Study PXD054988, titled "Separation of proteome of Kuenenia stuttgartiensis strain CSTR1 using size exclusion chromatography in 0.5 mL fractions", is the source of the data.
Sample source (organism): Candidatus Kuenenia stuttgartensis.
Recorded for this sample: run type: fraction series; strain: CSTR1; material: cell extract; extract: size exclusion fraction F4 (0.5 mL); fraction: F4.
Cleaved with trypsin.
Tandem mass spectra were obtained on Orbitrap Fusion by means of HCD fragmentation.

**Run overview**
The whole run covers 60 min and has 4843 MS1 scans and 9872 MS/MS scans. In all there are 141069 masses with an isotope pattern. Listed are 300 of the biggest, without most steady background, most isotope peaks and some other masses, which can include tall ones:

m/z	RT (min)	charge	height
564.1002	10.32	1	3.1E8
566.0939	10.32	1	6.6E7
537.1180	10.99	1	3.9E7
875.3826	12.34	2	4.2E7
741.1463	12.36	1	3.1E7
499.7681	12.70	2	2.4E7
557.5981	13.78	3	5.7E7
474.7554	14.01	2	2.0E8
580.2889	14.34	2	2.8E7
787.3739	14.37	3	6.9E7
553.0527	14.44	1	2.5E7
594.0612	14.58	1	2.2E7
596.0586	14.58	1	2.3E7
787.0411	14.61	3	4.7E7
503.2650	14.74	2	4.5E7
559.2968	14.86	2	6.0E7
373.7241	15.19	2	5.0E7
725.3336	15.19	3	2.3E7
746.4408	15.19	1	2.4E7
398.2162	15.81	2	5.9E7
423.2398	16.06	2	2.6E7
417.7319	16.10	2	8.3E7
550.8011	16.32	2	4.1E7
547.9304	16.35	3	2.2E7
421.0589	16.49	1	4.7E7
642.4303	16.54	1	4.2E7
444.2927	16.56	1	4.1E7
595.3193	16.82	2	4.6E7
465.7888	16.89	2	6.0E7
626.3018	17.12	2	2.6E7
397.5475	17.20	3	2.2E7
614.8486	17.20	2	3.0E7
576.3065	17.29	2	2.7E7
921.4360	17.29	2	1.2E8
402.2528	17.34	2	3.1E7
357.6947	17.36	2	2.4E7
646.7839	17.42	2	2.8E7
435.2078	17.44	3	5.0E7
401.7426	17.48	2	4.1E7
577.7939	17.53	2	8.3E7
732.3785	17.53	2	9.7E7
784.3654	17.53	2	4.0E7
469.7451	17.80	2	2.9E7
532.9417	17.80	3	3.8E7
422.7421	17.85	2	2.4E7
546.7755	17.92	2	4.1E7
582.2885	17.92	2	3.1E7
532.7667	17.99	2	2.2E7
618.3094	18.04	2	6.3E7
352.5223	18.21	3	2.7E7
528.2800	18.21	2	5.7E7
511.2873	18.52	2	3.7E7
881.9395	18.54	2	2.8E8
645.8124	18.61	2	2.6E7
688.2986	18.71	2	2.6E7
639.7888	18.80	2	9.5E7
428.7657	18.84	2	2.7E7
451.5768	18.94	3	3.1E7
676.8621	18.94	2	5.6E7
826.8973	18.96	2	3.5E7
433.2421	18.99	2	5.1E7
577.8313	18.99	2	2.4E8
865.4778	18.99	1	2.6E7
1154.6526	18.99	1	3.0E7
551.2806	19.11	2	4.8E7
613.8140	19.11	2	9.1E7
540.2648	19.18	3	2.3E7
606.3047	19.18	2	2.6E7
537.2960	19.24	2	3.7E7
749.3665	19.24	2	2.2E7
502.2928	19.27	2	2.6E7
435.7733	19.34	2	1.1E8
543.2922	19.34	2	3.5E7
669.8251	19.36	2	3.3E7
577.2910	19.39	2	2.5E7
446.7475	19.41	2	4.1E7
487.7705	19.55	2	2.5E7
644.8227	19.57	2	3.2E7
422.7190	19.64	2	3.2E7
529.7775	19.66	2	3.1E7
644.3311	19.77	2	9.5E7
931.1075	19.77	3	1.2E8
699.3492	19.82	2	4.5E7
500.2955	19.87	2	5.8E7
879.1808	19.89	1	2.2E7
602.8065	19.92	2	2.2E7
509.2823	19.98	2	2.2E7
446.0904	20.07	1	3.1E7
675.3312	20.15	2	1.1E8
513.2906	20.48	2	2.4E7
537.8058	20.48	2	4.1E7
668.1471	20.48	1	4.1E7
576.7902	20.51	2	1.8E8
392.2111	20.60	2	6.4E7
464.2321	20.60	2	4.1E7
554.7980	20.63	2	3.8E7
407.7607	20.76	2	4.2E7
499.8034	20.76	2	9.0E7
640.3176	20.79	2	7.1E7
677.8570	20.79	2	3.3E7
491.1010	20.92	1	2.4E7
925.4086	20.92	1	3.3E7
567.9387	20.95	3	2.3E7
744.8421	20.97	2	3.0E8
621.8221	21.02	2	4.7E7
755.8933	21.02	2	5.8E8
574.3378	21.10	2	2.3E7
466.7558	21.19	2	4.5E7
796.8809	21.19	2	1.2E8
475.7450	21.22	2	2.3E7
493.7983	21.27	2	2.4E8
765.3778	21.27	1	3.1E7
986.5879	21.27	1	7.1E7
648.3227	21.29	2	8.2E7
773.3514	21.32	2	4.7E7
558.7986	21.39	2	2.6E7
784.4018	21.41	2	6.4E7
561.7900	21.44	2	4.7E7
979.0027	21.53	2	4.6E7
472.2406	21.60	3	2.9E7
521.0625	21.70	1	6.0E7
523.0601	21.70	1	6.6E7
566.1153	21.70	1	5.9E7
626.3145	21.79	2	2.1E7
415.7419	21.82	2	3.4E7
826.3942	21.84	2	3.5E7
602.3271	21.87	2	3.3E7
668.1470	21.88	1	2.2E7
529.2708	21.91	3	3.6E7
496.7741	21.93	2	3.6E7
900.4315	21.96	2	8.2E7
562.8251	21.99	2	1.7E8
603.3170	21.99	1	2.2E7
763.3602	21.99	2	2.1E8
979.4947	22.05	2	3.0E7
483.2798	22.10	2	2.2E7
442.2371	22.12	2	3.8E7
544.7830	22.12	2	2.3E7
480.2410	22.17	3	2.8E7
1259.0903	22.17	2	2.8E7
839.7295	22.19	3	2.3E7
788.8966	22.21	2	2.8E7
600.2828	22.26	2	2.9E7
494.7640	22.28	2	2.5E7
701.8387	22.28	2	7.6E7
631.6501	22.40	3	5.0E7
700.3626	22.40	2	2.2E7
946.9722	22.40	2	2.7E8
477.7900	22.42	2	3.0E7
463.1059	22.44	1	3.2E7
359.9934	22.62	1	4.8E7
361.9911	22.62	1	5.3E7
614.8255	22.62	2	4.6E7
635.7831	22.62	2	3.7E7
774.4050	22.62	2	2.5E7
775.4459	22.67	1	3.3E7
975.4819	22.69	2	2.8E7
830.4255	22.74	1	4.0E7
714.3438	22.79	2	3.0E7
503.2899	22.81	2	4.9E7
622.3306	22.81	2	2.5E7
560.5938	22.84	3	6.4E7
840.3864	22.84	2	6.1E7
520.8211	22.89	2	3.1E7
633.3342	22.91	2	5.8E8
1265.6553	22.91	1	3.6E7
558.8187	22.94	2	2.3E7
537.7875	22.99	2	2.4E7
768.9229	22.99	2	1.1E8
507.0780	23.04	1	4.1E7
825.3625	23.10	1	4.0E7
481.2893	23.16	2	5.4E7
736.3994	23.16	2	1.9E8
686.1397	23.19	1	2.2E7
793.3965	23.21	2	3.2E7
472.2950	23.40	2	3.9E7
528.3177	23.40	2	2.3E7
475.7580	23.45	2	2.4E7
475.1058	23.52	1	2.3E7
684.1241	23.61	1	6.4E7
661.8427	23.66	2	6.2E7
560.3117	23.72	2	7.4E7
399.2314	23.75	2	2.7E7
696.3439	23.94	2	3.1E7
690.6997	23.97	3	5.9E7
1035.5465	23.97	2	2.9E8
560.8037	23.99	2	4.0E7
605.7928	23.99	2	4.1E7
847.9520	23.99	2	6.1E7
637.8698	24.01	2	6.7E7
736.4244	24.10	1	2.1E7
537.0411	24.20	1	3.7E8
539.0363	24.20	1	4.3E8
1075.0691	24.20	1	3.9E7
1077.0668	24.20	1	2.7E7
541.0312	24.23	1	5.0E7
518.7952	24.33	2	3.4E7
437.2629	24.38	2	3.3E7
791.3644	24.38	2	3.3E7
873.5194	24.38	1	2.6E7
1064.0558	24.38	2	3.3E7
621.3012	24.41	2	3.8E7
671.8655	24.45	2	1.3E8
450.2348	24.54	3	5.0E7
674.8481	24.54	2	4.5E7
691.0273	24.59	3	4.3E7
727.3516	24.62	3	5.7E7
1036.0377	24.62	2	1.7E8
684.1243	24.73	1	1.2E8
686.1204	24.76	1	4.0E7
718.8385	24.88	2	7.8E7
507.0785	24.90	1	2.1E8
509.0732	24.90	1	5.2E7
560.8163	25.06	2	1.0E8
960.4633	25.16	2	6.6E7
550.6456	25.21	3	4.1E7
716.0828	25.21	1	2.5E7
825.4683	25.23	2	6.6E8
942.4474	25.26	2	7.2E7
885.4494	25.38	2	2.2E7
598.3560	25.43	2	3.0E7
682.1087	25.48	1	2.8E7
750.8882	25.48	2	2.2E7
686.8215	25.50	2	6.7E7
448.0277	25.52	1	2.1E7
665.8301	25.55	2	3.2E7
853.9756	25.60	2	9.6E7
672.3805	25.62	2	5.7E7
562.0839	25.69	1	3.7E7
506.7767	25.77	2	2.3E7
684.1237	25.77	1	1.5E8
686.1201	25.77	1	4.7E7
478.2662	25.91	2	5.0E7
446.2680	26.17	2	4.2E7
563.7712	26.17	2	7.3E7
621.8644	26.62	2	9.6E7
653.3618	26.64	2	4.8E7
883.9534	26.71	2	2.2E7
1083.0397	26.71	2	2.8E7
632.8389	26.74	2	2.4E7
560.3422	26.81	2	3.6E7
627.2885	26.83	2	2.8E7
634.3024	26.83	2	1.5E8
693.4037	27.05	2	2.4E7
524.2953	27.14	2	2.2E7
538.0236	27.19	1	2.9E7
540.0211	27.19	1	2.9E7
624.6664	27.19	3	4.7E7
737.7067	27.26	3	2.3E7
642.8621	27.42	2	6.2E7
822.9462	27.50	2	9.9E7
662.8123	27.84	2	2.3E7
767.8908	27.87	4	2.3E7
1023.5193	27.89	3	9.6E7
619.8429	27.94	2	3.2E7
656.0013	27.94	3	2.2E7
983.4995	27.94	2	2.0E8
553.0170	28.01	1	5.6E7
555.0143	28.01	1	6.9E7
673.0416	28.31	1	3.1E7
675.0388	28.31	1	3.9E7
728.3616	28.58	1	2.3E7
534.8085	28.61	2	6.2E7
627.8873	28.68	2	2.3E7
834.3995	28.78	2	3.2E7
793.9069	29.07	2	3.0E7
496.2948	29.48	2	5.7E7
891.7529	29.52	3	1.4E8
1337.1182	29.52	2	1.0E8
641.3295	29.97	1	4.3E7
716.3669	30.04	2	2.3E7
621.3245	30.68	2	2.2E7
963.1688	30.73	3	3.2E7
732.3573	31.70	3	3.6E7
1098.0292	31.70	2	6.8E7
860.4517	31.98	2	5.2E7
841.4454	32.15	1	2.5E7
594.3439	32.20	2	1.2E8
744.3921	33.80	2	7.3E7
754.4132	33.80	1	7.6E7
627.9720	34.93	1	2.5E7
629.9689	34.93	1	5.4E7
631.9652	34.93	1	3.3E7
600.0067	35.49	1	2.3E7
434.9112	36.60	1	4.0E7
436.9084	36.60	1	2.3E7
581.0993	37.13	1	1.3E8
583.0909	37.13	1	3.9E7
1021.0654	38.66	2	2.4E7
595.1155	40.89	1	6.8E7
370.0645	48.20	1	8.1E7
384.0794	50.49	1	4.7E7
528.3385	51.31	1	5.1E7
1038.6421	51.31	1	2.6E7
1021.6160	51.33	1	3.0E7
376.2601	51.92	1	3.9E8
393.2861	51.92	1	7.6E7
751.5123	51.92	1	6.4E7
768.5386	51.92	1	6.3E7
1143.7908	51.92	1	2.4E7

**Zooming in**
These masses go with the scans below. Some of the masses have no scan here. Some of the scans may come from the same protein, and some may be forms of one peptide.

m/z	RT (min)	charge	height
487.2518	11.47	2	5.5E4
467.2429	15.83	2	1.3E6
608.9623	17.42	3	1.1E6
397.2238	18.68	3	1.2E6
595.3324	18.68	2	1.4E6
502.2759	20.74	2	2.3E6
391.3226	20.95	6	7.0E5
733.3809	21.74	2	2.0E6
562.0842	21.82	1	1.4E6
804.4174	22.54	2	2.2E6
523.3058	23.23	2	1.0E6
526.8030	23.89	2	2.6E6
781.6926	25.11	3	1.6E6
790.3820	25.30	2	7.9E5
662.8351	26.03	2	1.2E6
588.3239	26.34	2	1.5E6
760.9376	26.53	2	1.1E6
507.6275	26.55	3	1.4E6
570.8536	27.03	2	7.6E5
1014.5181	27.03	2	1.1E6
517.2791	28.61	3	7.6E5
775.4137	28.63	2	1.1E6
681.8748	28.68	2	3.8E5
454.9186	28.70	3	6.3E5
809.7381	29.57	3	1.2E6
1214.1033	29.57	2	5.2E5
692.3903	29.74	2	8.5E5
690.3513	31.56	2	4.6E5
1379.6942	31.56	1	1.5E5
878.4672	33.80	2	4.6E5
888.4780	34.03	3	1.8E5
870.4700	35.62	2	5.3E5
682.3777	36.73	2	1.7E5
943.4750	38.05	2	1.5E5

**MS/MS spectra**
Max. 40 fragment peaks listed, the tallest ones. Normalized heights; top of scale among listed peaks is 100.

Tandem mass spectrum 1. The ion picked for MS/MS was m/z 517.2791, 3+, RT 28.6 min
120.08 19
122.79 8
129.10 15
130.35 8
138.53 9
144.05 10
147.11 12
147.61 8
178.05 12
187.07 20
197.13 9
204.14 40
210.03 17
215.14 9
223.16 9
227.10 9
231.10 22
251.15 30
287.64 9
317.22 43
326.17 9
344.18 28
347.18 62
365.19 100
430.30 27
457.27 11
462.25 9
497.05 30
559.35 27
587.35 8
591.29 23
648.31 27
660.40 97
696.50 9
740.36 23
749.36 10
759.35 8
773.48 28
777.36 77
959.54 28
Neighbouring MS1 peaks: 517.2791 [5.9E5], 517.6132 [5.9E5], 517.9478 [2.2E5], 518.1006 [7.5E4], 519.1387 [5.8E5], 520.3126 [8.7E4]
Ranked matches:
1. HLNPEGEITEILGK (99%)
From: Ribonuclease R (rnr, A0A6G7GUV7, Kuenenia stuttgartiensis)
Fragment assignments:
365.19  b3
660.40  y6
777.36  b7
347.18  b3-H2O
317.22  y3
204.14  y2
251.15  b2
959.54  y9
773.48  y7
344.18  internal EIT
648.31  b6
430.30  y4
559.35  y5
591.29  b5
231.10  internal TE
187.07  internal EG
129.10  y1-H2O
147.11  y1
457.27  internal ITEI
749.36  a7
462.25  b4
223.16  a2
197.13  internal IT-H2O
287.64  b5-NH3(2+)
215.14  internal IT
326.17  internal EIT-H2O
227.10  internal PE
759.35  b7-H2O

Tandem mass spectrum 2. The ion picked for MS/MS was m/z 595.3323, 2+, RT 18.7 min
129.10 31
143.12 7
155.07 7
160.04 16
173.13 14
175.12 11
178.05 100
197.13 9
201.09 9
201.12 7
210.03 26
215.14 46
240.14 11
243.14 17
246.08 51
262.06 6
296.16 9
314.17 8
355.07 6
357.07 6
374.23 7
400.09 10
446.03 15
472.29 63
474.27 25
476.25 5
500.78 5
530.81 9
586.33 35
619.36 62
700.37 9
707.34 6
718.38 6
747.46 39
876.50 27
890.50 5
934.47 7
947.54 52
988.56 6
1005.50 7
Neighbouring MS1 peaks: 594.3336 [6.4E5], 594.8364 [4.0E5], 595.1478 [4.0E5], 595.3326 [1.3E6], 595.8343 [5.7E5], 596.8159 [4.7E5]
Ranked matches:
1. EIAEKFPVTR (99%)
From: Putative membrane protein (KsCSTR_32020, Q1Q4S6, Kuenenia stuttgartiensis)
Fragment assignments:
472.29  y4
619.36  y5
947.54  y8
215.14  a2
747.46  y6
586.33  parent-H2O(2+)
876.50  y7
474.27  y8(2+)
243.14  b2
173.13  internal VT-CO
175.12  y1
296.16  b3-H2O
201.09  internal AE
530.81  y9(2+)
197.13  internal PV
700.37  b6-H2O
314.17  b3
201.12  internal VT
374.23  y6(2+)
718.38  b6
476.25  internal AEKF

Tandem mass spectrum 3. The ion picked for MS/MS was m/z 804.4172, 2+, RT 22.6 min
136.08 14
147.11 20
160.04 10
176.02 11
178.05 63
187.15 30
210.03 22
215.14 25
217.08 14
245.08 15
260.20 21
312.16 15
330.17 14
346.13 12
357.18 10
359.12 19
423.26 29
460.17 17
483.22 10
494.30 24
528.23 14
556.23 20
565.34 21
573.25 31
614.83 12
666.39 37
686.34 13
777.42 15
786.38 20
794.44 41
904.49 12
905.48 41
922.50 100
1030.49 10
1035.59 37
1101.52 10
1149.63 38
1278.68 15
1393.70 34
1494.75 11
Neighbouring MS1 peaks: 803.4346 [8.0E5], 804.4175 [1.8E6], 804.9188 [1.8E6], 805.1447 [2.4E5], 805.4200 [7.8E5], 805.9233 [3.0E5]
Ranked matches:
1. ITDENIQQTAAYIK (99%)
From: Cbb3-type cytochrome c oxidase subunit CcoP (fixP, Q1PVB6, Kuenenia stuttgartiensis)
Fragment assignments:
922.50  y8
794.44  y7
905.48  y8-NH3
1149.63  y10
666.39  y6
1035.59  y9
1393.70  y12
573.25  b5
187.15  a2
423.26  y3
215.14  b2
494.30  y4
565.34  y5
260.20  y2
556.23  b5-NH3
147.11  y1
359.12  internal DEN
460.17  internal TDEN
777.42  y7-NH3
312.16  b3-H2O
1278.68  y11
245.08  internal DE
217.08  internal TD
136.08  immonium Y
330.17  b3
686.34  b6
346.13  internal TDE
904.49  y8-H2O
1494.75  y13
357.18  internal ENI

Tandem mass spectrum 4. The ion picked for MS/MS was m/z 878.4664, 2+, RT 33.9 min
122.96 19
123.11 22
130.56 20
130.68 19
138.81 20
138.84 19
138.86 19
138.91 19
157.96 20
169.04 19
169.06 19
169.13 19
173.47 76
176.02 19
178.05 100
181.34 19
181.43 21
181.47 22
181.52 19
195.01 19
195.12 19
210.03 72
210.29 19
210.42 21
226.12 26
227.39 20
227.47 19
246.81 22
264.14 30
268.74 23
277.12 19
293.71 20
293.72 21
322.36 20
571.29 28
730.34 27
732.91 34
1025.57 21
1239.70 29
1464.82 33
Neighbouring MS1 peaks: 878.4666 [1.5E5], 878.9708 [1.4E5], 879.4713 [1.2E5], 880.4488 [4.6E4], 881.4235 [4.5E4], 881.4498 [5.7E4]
Ranked matches:
1. QYPQTLDILIGYGFK (90%)
From: Putative membrane protein (KsCSTR_32020, Q1Q4S6, Kuenenia stuttgartiensis)
Fragment assignments:
732.91  y13(2+)
1464.82  y13
264.14  a2
1239.70  y11
571.29  y5
1025.57  y9

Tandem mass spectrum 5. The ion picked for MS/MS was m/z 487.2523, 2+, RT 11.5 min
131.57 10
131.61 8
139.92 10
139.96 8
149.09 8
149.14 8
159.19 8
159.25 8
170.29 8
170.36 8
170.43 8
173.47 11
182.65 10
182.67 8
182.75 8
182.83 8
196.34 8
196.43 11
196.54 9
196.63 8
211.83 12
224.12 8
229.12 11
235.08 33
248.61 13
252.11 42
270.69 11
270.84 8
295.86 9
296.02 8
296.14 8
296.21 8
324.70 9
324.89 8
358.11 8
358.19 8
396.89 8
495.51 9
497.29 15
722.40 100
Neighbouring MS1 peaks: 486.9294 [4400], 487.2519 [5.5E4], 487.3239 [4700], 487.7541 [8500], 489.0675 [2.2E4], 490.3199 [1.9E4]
Ranked matches:
1. NHPQPQPR (25%)
From: Probable periplasmic serine endoprotease DegP-like (degP, Q1Q2D9, Kuenenia stuttgartiensis), if the peptide is right
Fragment assignments:
722.40  y6
252.11  b2
235.08  b2-NH3
497.29  y4
224.12  a2

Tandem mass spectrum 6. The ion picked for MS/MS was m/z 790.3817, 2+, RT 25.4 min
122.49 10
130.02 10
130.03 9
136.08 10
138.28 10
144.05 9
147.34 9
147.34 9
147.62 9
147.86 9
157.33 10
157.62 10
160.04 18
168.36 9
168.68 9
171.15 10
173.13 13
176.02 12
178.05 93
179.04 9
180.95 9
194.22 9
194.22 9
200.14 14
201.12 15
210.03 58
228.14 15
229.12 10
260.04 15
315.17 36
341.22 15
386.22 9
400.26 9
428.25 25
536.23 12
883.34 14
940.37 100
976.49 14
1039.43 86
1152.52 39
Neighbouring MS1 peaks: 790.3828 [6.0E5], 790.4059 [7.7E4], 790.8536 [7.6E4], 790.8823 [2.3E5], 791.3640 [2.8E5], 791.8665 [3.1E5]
Ranked matches:
1. TVNLLVGTMDC[+57.0215]NSR (99%)
From: Ribonuclease R (rnr, A0A6G7GUV7, Kuenenia stuttgartiensis)
Fragment assignments:
940.37  y8
1039.43  y9
1152.52  y10
315.17  b3
428.25  b4
228.14  internal NL
341.22  internal NLL
201.12  b2
883.34  y7
200.14  internal NL-CO
173.13  a2
536.23  y4
400.26  a4

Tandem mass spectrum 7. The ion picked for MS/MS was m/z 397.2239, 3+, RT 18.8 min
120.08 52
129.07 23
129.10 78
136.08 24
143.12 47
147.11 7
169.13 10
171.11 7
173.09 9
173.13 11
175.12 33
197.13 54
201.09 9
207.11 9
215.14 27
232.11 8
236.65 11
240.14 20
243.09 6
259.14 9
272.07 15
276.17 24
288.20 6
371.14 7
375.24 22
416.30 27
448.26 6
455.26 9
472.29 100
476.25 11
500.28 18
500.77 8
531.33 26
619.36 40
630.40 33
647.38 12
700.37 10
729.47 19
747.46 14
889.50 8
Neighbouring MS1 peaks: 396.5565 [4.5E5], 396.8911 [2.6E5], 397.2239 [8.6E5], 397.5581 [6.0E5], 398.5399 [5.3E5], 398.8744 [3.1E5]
Same neutral mass as scan 2, in a different charge state and at about the same time. Recurring here: that scan's y1, y4, y5 and y6.
Ranked matches:
1. EIAEKFPVTR (99%)
From: Putative membrane protein (KsCSTR_32020, Q1Q4S6, Kuenenia stuttgartiensis)
Fragment assignments:
472.29  y4
197.13  internal PV
120.08  immonium F
619.36  y5
175.12  y1
215.14  a2
276.17  y2
375.24  y3
747.46  y6
236.65  y4(2+)
476.25  internal AEKF
700.37  b6-H2O
169.13  internal PV-CO
173.09  internal AE-CO
201.09  internal AE
259.14  y2-NH3
455.26  y4-NH3

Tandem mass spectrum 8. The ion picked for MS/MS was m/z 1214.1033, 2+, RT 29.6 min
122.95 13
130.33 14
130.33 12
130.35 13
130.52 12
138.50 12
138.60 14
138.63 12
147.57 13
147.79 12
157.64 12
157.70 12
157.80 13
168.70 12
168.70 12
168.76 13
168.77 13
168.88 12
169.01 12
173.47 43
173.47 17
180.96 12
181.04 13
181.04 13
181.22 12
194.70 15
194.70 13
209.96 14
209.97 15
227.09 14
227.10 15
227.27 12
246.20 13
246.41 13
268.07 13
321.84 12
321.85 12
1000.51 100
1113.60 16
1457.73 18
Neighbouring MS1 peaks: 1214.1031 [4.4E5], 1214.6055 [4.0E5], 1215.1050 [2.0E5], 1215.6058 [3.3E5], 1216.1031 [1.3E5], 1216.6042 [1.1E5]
Ranked matches:
1. NVLNEAESISQEIPQEEIQTR (60%)
From: Ribonuclease R (rnr, A0A6G7GUV7, Kuenenia stuttgartiensis), if the peptide is right
Fragment assignments:
1000.51  y8
1457.73  y12
1113.60  y9

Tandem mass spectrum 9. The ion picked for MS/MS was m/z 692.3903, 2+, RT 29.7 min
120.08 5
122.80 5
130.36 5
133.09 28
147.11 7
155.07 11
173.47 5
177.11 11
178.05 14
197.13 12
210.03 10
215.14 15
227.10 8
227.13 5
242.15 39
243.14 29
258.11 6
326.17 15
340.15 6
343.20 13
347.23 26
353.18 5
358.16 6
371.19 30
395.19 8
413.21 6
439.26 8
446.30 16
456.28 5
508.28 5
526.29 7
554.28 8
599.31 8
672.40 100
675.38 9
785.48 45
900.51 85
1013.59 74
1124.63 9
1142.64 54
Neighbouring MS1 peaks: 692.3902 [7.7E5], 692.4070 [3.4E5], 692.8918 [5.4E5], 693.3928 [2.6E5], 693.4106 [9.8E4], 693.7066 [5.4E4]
Ranked matches:
1. GAIELDLPEVSLK (99%)
From: Ribonuclease R (rnr, A0A6G7GUV7, Kuenenia stuttgartiensis)
Fragment assignments:
672.40  y6
900.51  y8
1013.59  y9
1142.64  y10
785.48  y7
242.15  b3
371.19  b4
243.14  internal IE
347.23  y3
446.30  y4
215.14  internal IE-CO
326.17  internal DLP
343.20  a4
1124.63  y10-H2O
227.10  internal PE
599.31  b6
439.26  internal LDLP
147.11  y1
526.29  internal PEVSL
413.21  internal PEVS
358.16  internal ELD
340.15  internal ELD-H2O
353.18  b4-H2O

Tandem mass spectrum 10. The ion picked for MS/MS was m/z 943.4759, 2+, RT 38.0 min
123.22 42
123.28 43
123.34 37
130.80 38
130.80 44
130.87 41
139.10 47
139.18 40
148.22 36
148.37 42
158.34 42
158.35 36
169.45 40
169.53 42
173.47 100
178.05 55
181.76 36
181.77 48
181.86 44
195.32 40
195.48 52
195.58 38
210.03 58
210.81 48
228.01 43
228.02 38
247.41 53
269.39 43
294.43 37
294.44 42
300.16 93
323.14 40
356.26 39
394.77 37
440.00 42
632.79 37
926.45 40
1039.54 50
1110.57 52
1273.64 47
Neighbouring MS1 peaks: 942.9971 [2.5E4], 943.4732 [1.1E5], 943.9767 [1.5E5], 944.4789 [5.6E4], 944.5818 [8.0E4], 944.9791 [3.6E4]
Ranked matches:
1. DAILAEYALDTLESAYK (90%)
From: Peptidase MA-like domain-containing protein (kustd1448, Q1PYN4, Kuenenia stuttgartiensis)
Fragment assignments:
300.16  b3
1110.57  y10
1039.54  y9
1273.64  y11
926.45  y8

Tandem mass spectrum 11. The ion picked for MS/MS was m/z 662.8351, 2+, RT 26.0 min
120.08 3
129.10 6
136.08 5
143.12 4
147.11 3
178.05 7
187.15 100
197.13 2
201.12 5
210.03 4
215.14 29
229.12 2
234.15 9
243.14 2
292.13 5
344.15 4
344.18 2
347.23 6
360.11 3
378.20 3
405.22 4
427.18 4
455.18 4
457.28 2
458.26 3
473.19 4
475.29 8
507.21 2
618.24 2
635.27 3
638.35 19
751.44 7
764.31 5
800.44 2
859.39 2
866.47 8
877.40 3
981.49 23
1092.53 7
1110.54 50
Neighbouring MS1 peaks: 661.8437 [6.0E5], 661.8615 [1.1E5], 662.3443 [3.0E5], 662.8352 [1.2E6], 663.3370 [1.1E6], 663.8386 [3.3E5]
Ranked matches:
1. TLEDDIYQISK (99%)
From: Ribonuclease R (rnr, A0A6G7GUV7, Kuenenia stuttgartiensis)
Fragment assignments:
187.15  a2
1110.54  y9
215.14  b2
981.49  y8
638.35  y5
234.15  y2
866.47  y7
475.29  y4
751.44  y6
1092.53  y9-H2O
129.10  y1-H2O
347.23  y3
201.12  internal IS
136.08  immonium Y
292.13  internal YQ
473.19  internal LEDD
405.22  internal IYQ
344.15  internal DDI
360.11  internal EDD
458.26  y4-NH3
147.11  y1
507.21  internal DDIY
229.12  internal DI
344.18  b3
457.28  y4-H2O
243.14  internal LE
197.13  b2-H2O

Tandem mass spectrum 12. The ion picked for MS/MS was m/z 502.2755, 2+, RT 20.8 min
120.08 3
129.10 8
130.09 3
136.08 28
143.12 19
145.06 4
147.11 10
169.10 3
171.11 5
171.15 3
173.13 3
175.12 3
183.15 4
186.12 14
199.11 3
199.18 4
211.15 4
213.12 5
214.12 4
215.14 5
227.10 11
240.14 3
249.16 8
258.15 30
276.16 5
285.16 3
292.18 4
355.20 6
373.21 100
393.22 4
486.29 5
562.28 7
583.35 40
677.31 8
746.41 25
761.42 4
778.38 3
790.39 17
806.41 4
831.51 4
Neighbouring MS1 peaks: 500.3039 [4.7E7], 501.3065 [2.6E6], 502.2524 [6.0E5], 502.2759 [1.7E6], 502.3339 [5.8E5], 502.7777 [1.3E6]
Ranked matches:
1. KEPIPYEK (55%)
From: Phosphate transport system permease protein PstA (KsCSTR_18920, Q1Q2D2, Kuenenia stuttgartiensis), if the peptide is right
Fragment assignments:
258.15  b2
136.08  immonium Y
746.41  y6
147.11  y1
129.10  y1-H2O
355.20  b3
276.16  y2
130.09  y1-NH3
240.14  b2-H2O

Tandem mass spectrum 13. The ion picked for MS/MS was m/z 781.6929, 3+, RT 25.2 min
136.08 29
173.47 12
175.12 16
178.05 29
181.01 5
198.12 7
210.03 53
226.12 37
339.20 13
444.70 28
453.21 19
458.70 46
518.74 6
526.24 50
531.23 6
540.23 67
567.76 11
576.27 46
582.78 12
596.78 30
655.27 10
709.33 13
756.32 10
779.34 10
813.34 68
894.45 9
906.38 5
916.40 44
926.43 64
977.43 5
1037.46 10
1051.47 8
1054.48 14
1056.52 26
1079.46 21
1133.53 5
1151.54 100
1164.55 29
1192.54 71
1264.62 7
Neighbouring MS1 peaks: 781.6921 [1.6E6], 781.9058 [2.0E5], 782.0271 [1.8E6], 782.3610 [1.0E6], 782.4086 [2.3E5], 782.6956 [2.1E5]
Ranked matches: unidentified

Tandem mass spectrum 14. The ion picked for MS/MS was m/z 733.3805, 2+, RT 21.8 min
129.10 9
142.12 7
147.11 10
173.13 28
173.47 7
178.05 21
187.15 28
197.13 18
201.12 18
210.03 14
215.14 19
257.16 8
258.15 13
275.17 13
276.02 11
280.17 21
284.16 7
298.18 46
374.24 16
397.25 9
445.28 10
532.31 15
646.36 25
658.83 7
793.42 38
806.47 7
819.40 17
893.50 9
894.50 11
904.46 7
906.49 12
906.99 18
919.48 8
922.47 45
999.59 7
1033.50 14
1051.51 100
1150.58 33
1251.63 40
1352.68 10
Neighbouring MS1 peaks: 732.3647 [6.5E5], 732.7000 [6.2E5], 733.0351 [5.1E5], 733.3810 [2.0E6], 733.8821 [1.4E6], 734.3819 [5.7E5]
Ranked matches:
1. ITTVEEFNSAVQK (99%)
From: Probable periplasmic serine endoprotease DegP-like (degP, Q1Q2D9, Kuenenia stuttgartiensis)
Fragment assignments:
1051.51  y9
298.18  b3-H2O
922.47  y8
1251.63  y11
793.42  y7
1150.58  y10
173.13  internal TV-CO
187.15  a2
646.36  y6
215.14  b2
197.13  b2-H2O
201.12  internal TV
374.24  y3
532.31  y5
1033.50  y9-H2O
258.15  y2-NH3
275.17  y2
147.11  y1
445.28  y4
1352.68  y12
397.25  b4-H2O
129.10  y1-H2O
257.16  y2-H2O
904.46  y8-H2O

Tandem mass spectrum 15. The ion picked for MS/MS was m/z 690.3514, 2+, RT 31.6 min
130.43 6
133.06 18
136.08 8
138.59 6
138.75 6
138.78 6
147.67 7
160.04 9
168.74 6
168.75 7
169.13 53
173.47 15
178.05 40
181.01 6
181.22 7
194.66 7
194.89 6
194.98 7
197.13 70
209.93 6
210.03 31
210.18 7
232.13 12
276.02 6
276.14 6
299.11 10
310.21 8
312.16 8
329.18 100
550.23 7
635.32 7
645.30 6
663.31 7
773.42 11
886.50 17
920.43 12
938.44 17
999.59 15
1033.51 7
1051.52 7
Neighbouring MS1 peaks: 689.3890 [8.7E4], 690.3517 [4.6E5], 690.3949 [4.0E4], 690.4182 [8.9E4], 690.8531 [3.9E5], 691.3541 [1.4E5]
Ranked matches:
1. SGGYQGIGFAIPVN (90%)
From: Probable periplasmic serine endoprotease DegP-like (degP, Q1Q2D9, Kuenenia stuttgartiensis)
Fragment assignments:
329.18  y3
133.06  y1
938.44  b10
920.43  b10-H2O
232.13  y2
310.21  internal IPV
136.08  immonium Y
312.16  y3-NH3
1033.51  b11-H2O
1051.52  b11
663.31  b7
635.32  a7
550.23  b6
645.30  b7-H2O
276.14  internal GFA

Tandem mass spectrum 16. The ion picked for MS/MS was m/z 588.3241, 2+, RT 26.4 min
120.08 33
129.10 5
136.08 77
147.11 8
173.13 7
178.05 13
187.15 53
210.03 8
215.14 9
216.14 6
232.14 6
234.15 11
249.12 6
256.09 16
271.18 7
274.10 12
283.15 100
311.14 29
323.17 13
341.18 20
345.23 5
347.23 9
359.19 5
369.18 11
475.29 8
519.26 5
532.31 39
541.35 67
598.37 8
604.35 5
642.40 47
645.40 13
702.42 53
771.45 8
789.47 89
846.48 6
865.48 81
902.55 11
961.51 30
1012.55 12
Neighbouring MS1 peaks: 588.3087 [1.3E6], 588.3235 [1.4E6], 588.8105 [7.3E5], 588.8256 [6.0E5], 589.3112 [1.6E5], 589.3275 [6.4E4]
Ranked matches:
1. EGSIFTPVIGR (99%)
From: Magnesium transport protein CorA (corA, Q1PV02, Kuenenia stuttgartiensis)
Fragment assignments:
789.47  y7
541.35  y5
642.40  y6
120.08  immonium F
256.09  b3-H2O
274.10  b3
902.55  y8
369.18  b4-H2O
771.45  y7-H2O
271.18  y5(2+)
232.14  y2
345.23  y3

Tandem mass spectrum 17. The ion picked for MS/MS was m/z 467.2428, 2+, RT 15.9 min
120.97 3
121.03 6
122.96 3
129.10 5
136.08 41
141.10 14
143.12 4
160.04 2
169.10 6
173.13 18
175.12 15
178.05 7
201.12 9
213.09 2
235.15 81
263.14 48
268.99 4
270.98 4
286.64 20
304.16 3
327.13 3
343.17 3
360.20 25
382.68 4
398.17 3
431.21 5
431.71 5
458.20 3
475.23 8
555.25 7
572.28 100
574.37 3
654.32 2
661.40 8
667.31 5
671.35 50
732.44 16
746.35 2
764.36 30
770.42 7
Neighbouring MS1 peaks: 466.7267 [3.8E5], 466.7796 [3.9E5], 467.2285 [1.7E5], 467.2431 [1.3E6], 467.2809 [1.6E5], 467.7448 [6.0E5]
Ranked matches:
1. YVVPDNAR (99%)
From: Ribonuclease R (rnr, A0A6G7GUV7, Kuenenia stuttgartiensis)
Fragment assignments:
572.28  y5
235.15  a2
671.35  y6
263.14  b2
136.08  immonium Y
360.20  y3
286.64  y5(2+)
175.12  y1
475.23  y4
770.42  y7
555.25  y5-NH3
327.13  internal PDN
343.17  y3-NH3
398.17  internal PDNA
458.20  y4-NH3
654.32  y6-NH3
213.09  internal PD

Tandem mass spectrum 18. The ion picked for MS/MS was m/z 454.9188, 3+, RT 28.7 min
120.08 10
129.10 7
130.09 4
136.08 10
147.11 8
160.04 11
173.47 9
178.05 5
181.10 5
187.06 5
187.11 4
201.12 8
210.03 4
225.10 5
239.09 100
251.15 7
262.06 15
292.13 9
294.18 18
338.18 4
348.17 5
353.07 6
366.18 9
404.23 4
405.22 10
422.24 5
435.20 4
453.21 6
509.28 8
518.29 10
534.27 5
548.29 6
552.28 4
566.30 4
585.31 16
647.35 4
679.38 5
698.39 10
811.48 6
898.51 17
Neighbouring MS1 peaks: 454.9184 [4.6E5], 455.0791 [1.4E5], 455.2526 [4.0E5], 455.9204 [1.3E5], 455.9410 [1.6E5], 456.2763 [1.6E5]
Ranked matches:
1. VDLHSIIYQFK (99%)
From: Ribonuclease R (rnr, A0A6G7GUV7, Kuenenia stuttgartiensis)
Fragment assignments:
294.18  y2
898.51  y7
585.31  y4
405.22  y3-NH3
136.08  immonium Y
698.39  y5
518.29  y8(2+)
120.08  immonium F
366.18  internal DLH
147.11  y1
509.28  y8-H2O(2+)
129.10  y1-H2O
453.21  internal DLHS
811.48  y6
422.24  y3
534.27  b5-H2O
647.35  b6-H2O
552.28  b5
338.18  internal LHS
130.09  y1-NH3
187.11  a2
404.23  y3-H2O

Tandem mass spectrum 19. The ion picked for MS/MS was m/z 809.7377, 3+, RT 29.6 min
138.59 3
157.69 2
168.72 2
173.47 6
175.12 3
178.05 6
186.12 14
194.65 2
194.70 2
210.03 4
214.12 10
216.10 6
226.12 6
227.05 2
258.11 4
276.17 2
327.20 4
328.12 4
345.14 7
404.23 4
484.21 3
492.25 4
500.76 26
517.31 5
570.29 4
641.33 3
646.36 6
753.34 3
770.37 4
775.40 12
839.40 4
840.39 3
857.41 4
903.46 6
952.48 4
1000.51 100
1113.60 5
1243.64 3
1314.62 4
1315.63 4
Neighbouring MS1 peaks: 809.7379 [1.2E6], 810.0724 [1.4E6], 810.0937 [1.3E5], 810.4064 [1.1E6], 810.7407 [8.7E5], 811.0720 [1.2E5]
Ranked matches:
1. NVLNEAESISQEIPQEEIQTR (99%)
From: Ribonuclease R (rnr, A0A6G7GUV7, Kuenenia stuttgartiensis)
Fragment assignments:
1000.51  y8
500.76  y8(2+)
186.12  a2
775.40  y6
214.12  b2
345.14  internal SQE
226.12  internal PQ
216.10  internal SQ
903.46  y7
646.36  y5
517.31  y4
1113.60  y9
492.25  y8-NH3(2+)
952.48  b9-H2O
327.20  b3
839.40  b8-H2O
1315.63  b12 isotope
258.11  internal QE
770.37  b7
570.29  b5
404.23  y3
1314.62  b12
857.41  b8
753.34  b7-NH3
484.21  internal PQEE
641.33  b6
175.12  y1
276.17  y2

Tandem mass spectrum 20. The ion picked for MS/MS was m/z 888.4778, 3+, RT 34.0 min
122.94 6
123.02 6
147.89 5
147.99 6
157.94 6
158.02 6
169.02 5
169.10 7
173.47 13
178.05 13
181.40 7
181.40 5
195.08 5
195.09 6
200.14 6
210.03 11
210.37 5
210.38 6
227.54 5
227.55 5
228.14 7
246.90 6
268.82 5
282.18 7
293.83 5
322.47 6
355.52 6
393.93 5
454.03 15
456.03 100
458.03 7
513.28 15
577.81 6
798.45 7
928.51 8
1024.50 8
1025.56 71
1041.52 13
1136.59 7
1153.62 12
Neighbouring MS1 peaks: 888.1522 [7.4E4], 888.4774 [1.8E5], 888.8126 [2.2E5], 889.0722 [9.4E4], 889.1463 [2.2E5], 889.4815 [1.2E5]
Ranked matches:
1. NLGLENETGIIVSAVQPGGPAAMVGIR (60%)
From: Probable periplasmic serine endoprotease DegP-like (degP, Q1Q2D9, Kuenenia stuttgartiensis), if the peptide is right
Fragment assignments:
1025.56  y11
513.28  y11(2+)
1041.52  b10
1153.62  y12
928.51  y10
1024.50  b10-NH3
228.14  b2
1136.59  b11-H2O
200.14  a2

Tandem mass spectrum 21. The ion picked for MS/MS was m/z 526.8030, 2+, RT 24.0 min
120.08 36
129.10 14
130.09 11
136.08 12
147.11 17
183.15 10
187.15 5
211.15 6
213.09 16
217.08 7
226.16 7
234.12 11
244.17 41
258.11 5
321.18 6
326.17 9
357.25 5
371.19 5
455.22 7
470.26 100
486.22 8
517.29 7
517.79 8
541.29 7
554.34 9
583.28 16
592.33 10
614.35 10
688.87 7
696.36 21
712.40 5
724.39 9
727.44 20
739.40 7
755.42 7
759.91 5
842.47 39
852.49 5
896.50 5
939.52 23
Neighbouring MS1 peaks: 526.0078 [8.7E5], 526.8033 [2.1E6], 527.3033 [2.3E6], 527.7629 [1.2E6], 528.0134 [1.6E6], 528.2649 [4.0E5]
Ranked matches:
1. LPDLEQIPK (99%)
From: Ribonuclease R (rnr, A0A6G7GUV7, Kuenenia stuttgartiensis)
Fragment assignments:
470.26  y8(2+)
244.17  y2
842.47  y7
939.52  y8
696.36  b6
727.44  y6
147.11  y1
583.28  internal PDLEQ
213.09  internal PD
129.10  y1-H2O
130.09  y1-NH3
183.15  a2
614.35  y5
326.17  b3
486.22  internal DLEQ
226.16  y2-H2O
455.22  internal PDLE
211.15  b2
258.11  internal EQ
357.25  y3
371.19  internal LEQ
Probably co-isolated: QALFSALSSK (2+, m/z 526.29): y3 321.18, y6 592.33, y7 739.40, y8 852.49

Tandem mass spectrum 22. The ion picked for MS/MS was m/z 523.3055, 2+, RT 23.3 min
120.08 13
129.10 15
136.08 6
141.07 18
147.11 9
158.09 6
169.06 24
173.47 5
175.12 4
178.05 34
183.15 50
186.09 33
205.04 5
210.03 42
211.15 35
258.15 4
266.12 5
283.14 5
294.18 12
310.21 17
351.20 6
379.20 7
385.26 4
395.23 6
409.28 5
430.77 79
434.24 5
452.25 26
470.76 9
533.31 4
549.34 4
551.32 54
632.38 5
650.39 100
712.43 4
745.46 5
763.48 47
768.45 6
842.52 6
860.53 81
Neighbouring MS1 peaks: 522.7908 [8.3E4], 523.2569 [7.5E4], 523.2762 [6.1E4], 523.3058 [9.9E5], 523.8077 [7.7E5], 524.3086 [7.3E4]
Ranked matches:
1. ANPLVVGTFK (99%)
From: Ribonuclease R (rnr, A0A6G7GUV7, Kuenenia stuttgartiensis)
Fragment assignments:
650.39  y6
860.53  y8
430.77  y8(2+)
551.32  y5
183.15  internal PL-CO
763.48  y7
211.15  internal PL
186.09  b2
452.25  y4
169.06  b2-NH3
310.21  internal PLV
129.10  y1-H2O
120.08  immonium F
294.18  y2
147.11  y1
379.20  b4-NH3
395.23  y3
842.52  y8-H2O
158.09  a2
632.38  y6-H2O
745.46  y7-H2O
434.24  y4-H2O
283.14  b3
266.12  b3-NH3
409.28  internal PLVV
258.15  internal VGT
533.31  y5-H2O

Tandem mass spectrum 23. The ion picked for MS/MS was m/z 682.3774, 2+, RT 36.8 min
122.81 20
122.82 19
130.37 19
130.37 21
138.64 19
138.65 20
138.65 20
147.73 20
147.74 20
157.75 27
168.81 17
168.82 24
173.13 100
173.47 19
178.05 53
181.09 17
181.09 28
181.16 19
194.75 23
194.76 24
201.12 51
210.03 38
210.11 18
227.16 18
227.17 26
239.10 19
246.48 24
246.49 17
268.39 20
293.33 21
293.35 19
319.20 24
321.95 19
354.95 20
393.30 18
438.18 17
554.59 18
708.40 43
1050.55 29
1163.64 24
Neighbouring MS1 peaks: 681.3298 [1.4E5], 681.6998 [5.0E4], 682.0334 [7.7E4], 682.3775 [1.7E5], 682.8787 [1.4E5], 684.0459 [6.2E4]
Ranked matches:
1. SLLDNIFEIATK (90%)
From: Uncharacterized protein (KsCSTR_42410, A0A6G7GVI3, Kuenenia stuttgartiensis)
Fragment assignments:
173.13  a2
201.12  b2
708.40  y6
1050.55  y9
1163.64  y10
319.20  y3

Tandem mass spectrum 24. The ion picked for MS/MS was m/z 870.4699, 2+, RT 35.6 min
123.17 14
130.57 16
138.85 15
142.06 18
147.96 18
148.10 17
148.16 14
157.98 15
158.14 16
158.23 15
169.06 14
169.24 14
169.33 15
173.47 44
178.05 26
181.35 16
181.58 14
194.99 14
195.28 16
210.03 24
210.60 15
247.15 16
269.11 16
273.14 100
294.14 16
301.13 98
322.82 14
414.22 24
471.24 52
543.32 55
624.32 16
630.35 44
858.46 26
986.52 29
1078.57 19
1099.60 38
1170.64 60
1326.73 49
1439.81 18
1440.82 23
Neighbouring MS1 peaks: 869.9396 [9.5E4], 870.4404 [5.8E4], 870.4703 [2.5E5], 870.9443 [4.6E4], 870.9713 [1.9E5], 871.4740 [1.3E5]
Ranked matches:
1. [+57.0215]-GWLGVAIQDISPDLAK (50%)
From: Probable periplasmic serine endoprotease DegP-like (degP, Q1Q2D9, Kuenenia stuttgartiensis), if the peptide is right
Fragment assignments:
273.14  a2
301.13  b2
1170.64  y11
543.32  y5
471.24  b4
1326.73  y13
630.35  y6
1099.60  y10
986.52  y9
858.46  y8
414.22  b3
1440.82  y14 isotope
1439.81  y14

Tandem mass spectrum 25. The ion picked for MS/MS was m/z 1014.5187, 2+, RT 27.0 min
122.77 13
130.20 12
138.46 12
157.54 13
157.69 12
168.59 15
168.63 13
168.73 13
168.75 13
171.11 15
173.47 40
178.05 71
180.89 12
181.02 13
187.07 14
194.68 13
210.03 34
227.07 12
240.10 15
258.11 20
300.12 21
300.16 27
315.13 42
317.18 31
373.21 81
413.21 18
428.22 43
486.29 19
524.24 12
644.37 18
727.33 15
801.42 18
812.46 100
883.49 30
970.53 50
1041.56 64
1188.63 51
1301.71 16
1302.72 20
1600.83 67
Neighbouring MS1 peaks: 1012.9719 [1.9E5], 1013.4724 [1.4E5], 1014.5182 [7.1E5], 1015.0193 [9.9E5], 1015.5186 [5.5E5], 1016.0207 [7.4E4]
Ranked matches:
1. IGEQPSDLFASAPAGTLPEK (99%)
From: Probable periplasmic serine endoprotease DegP-like (degP, Q1Q2D9, Kuenenia stuttgartiensis)
Fragment assignments:
812.46  y8
373.21  y3
1600.83  y16
1041.56  y11
1188.63  y12
970.53  y10
428.22  b4
315.13  internal GEQ
883.49  y9
300.16  b3
300.12  internal PSD
258.11  internal EQ
1302.72  y13 isotope
486.29  y4
644.37  y6
413.21  internal PSDL
1301.71  y13
240.10  internal EQ-H2O
171.11  b2
727.33  b7
187.07  internal GE

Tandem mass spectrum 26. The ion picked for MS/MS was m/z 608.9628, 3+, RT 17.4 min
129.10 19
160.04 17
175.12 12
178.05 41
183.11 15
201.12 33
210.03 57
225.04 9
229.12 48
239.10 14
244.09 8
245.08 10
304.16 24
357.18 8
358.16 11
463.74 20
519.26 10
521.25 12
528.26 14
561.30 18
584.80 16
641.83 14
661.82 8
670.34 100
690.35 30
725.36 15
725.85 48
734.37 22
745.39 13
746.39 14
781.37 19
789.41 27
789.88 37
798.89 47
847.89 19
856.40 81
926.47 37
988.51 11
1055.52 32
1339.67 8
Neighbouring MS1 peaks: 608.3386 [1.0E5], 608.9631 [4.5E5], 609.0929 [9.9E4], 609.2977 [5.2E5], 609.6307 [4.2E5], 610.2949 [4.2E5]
Ranked matches:
1. LDEQGNIEHVEKEER (99%)
From: Ribonuclease R (rnr, A0A6G7GUV7, Kuenenia stuttgartiensis)
Fragment assignments:
670.34  y11(2+)
856.40  y14(2+)
229.12  b2
725.85  y12-NH3(2+)
798.89  y13(2+)
789.88  y13-H2O(2+)
926.47  y7
201.12  a2
1055.52  y8
690.35  y5
789.41  y6
304.16  y2
734.37  y12(2+)
463.74  y7(2+)
847.89  y14-NH3(2+)
561.30  y4
584.80  y9(2+)
725.36  y12-H2O(2+)
528.26  y8(2+)
641.83  y10(2+)
175.12  y1
358.16  b3
519.26  y8-H2O(2+)
245.08  internal DE
1339.67  y11
357.18  internal NIE
661.82  y11-NH3(2+)

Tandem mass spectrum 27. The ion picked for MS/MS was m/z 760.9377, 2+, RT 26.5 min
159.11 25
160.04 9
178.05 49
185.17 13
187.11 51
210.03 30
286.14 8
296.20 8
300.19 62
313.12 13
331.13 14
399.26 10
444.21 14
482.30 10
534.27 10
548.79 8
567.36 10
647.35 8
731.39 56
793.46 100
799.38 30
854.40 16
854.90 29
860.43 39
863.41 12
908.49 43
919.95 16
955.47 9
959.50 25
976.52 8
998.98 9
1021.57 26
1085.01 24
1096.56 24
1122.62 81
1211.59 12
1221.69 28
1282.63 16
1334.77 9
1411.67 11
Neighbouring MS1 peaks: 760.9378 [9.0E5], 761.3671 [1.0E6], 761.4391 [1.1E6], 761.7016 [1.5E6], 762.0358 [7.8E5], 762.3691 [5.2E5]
Ranked matches:
1. SVLVTIDPEGHILK (99%)
From: Ribonuclease R (rnr, A0A6G7GUV7, Kuenenia stuttgartiensis)
Fragment assignments:
793.46  y7
1122.62  y10
300.19  b3
187.11  b2
908.49  y8
1221.69  y11
1021.57  y9
159.11  a2
399.26  b4
567.36  y5
534.27  internal PEGHI
482.30  b5-H2O
1334.77  y12
647.35  internal PEGHIL
Probably co-isolated: IGDSAIQWEADHVEPC[+57.0215]VSIR (3+, m/z 761.37): b3 286.14, b5 444.21, y6 731.39, y7 860.43, y8 959.50, y9 1096.56, y10 1211.59, y11 1282.63, y12 1411.67

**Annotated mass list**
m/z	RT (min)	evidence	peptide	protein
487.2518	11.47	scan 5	NHPQPQPR (only a guess)	degP, if the peptide is right
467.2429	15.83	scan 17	YVVPDNAR	rnr
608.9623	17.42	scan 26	LDEQGNIEHVEKEER	rnr
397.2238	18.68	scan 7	EIAEKFPVTR	Putative membrane protein (Q1Q4S6)
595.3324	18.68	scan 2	EIAEKFPVTR	Putative membrane protein (Q1Q4S6)
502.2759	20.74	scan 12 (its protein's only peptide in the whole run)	KEPIPYEK (uncertain)	Phosphate transport system permease protein PstA (Q1Q2D2), if the peptide is right (rests on one peptide)
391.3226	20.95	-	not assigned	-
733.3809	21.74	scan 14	ITTVEEFNSAVQK	degP
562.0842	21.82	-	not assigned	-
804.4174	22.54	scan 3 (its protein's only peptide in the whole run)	ITDENIQQTAAYIK	fixP (rests on one peptide)
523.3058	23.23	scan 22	ANPLVVGTFK	rnr
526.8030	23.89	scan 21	LPDLEQIPK	rnr
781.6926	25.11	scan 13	not assigned	-
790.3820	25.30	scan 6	TVNLLVGTMDC[+57.0215]NSR	rnr
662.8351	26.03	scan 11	TLEDDIYQISK	rnr
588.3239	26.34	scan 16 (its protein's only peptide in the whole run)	EGSIFTPVIGR	corA (rests on one peptide)
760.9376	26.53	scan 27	SVLVTIDPEGHILK	rnr
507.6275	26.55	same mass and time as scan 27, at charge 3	SVLVTIDPEGHILK	rnr
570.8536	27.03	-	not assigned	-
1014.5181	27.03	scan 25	IGEQPSDLFASAPAGTLPEK	degP
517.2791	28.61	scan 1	HLNPEGEITEILGK	rnr
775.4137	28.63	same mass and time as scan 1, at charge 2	HLNPEGEITEILGK	rnr
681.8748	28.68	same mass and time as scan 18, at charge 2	VDLHSIIYQFK	rnr
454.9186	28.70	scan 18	VDLHSIIYQFK	rnr
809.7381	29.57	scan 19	NVLNEAESISQEIPQEEIQTR	rnr
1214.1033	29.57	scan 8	NVLNEAESISQEIPQEEIQTR (uncertain)	rnr, if the peptide is right
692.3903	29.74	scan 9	GAIELDLPEVSLK	rnr
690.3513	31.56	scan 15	SGGYQGIGFAIPVN	degP
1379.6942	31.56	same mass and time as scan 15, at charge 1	SGGYQGIGFAIPVN	degP
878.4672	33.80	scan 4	QYPQTLDILIGYGFK	Putative membrane protein (Q1Q4S6)
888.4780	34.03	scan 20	NLGLENETGIIVSAVQPGGPAAMVGIR (uncertain)	degP, if the peptide is right
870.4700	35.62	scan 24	[+57.0215]-GWLGVAIQDISPDLAK (uncertain)	degP, if the peptide is right
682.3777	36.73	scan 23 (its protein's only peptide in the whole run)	SLLDNIFEIATK	Uncharacterized protein (A0A6G7GVI3) (rests on one peptide)
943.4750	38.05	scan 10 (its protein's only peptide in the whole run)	DAILAEYALDTLESAYK	Peptidase MA-like domain-containing protein (Q1PYN4) (rests on one peptide)

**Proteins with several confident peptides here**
- Scans 1, 6, 9, 11, 17, 18, 19, 21, 22, 26 and 27: 11 peptides of Ribonuclease R (rnr, A0A6G7GUV7, Kuenenia stuttgartiensis). These scans cover residues 64-77, 113-121, 140-149, 156-163, 195-208, 214-224, 232-252, 346-359, 416-443 and 659-669 of its 730 residues. Scan 8 may belong here too.
- Scans 2, 4 and 7: 2 peptides of Putative membrane protein (KsCSTR_32020, Q1Q4S6, Kuenenia stuttgartiensis). These scans cover residues 12-21 and 531-545 of its 585 residues.
- Scans 14, 15 and 25: 3 peptides of Probable periplasmic serine endoprotease DegP-like (degP, Q1Q2D9, Kuenenia stuttgartiensis). These scans cover residues 277-290, 399-418 and 473-485 of its 512 residues. Scans 5, 20 and 24 may belong here too.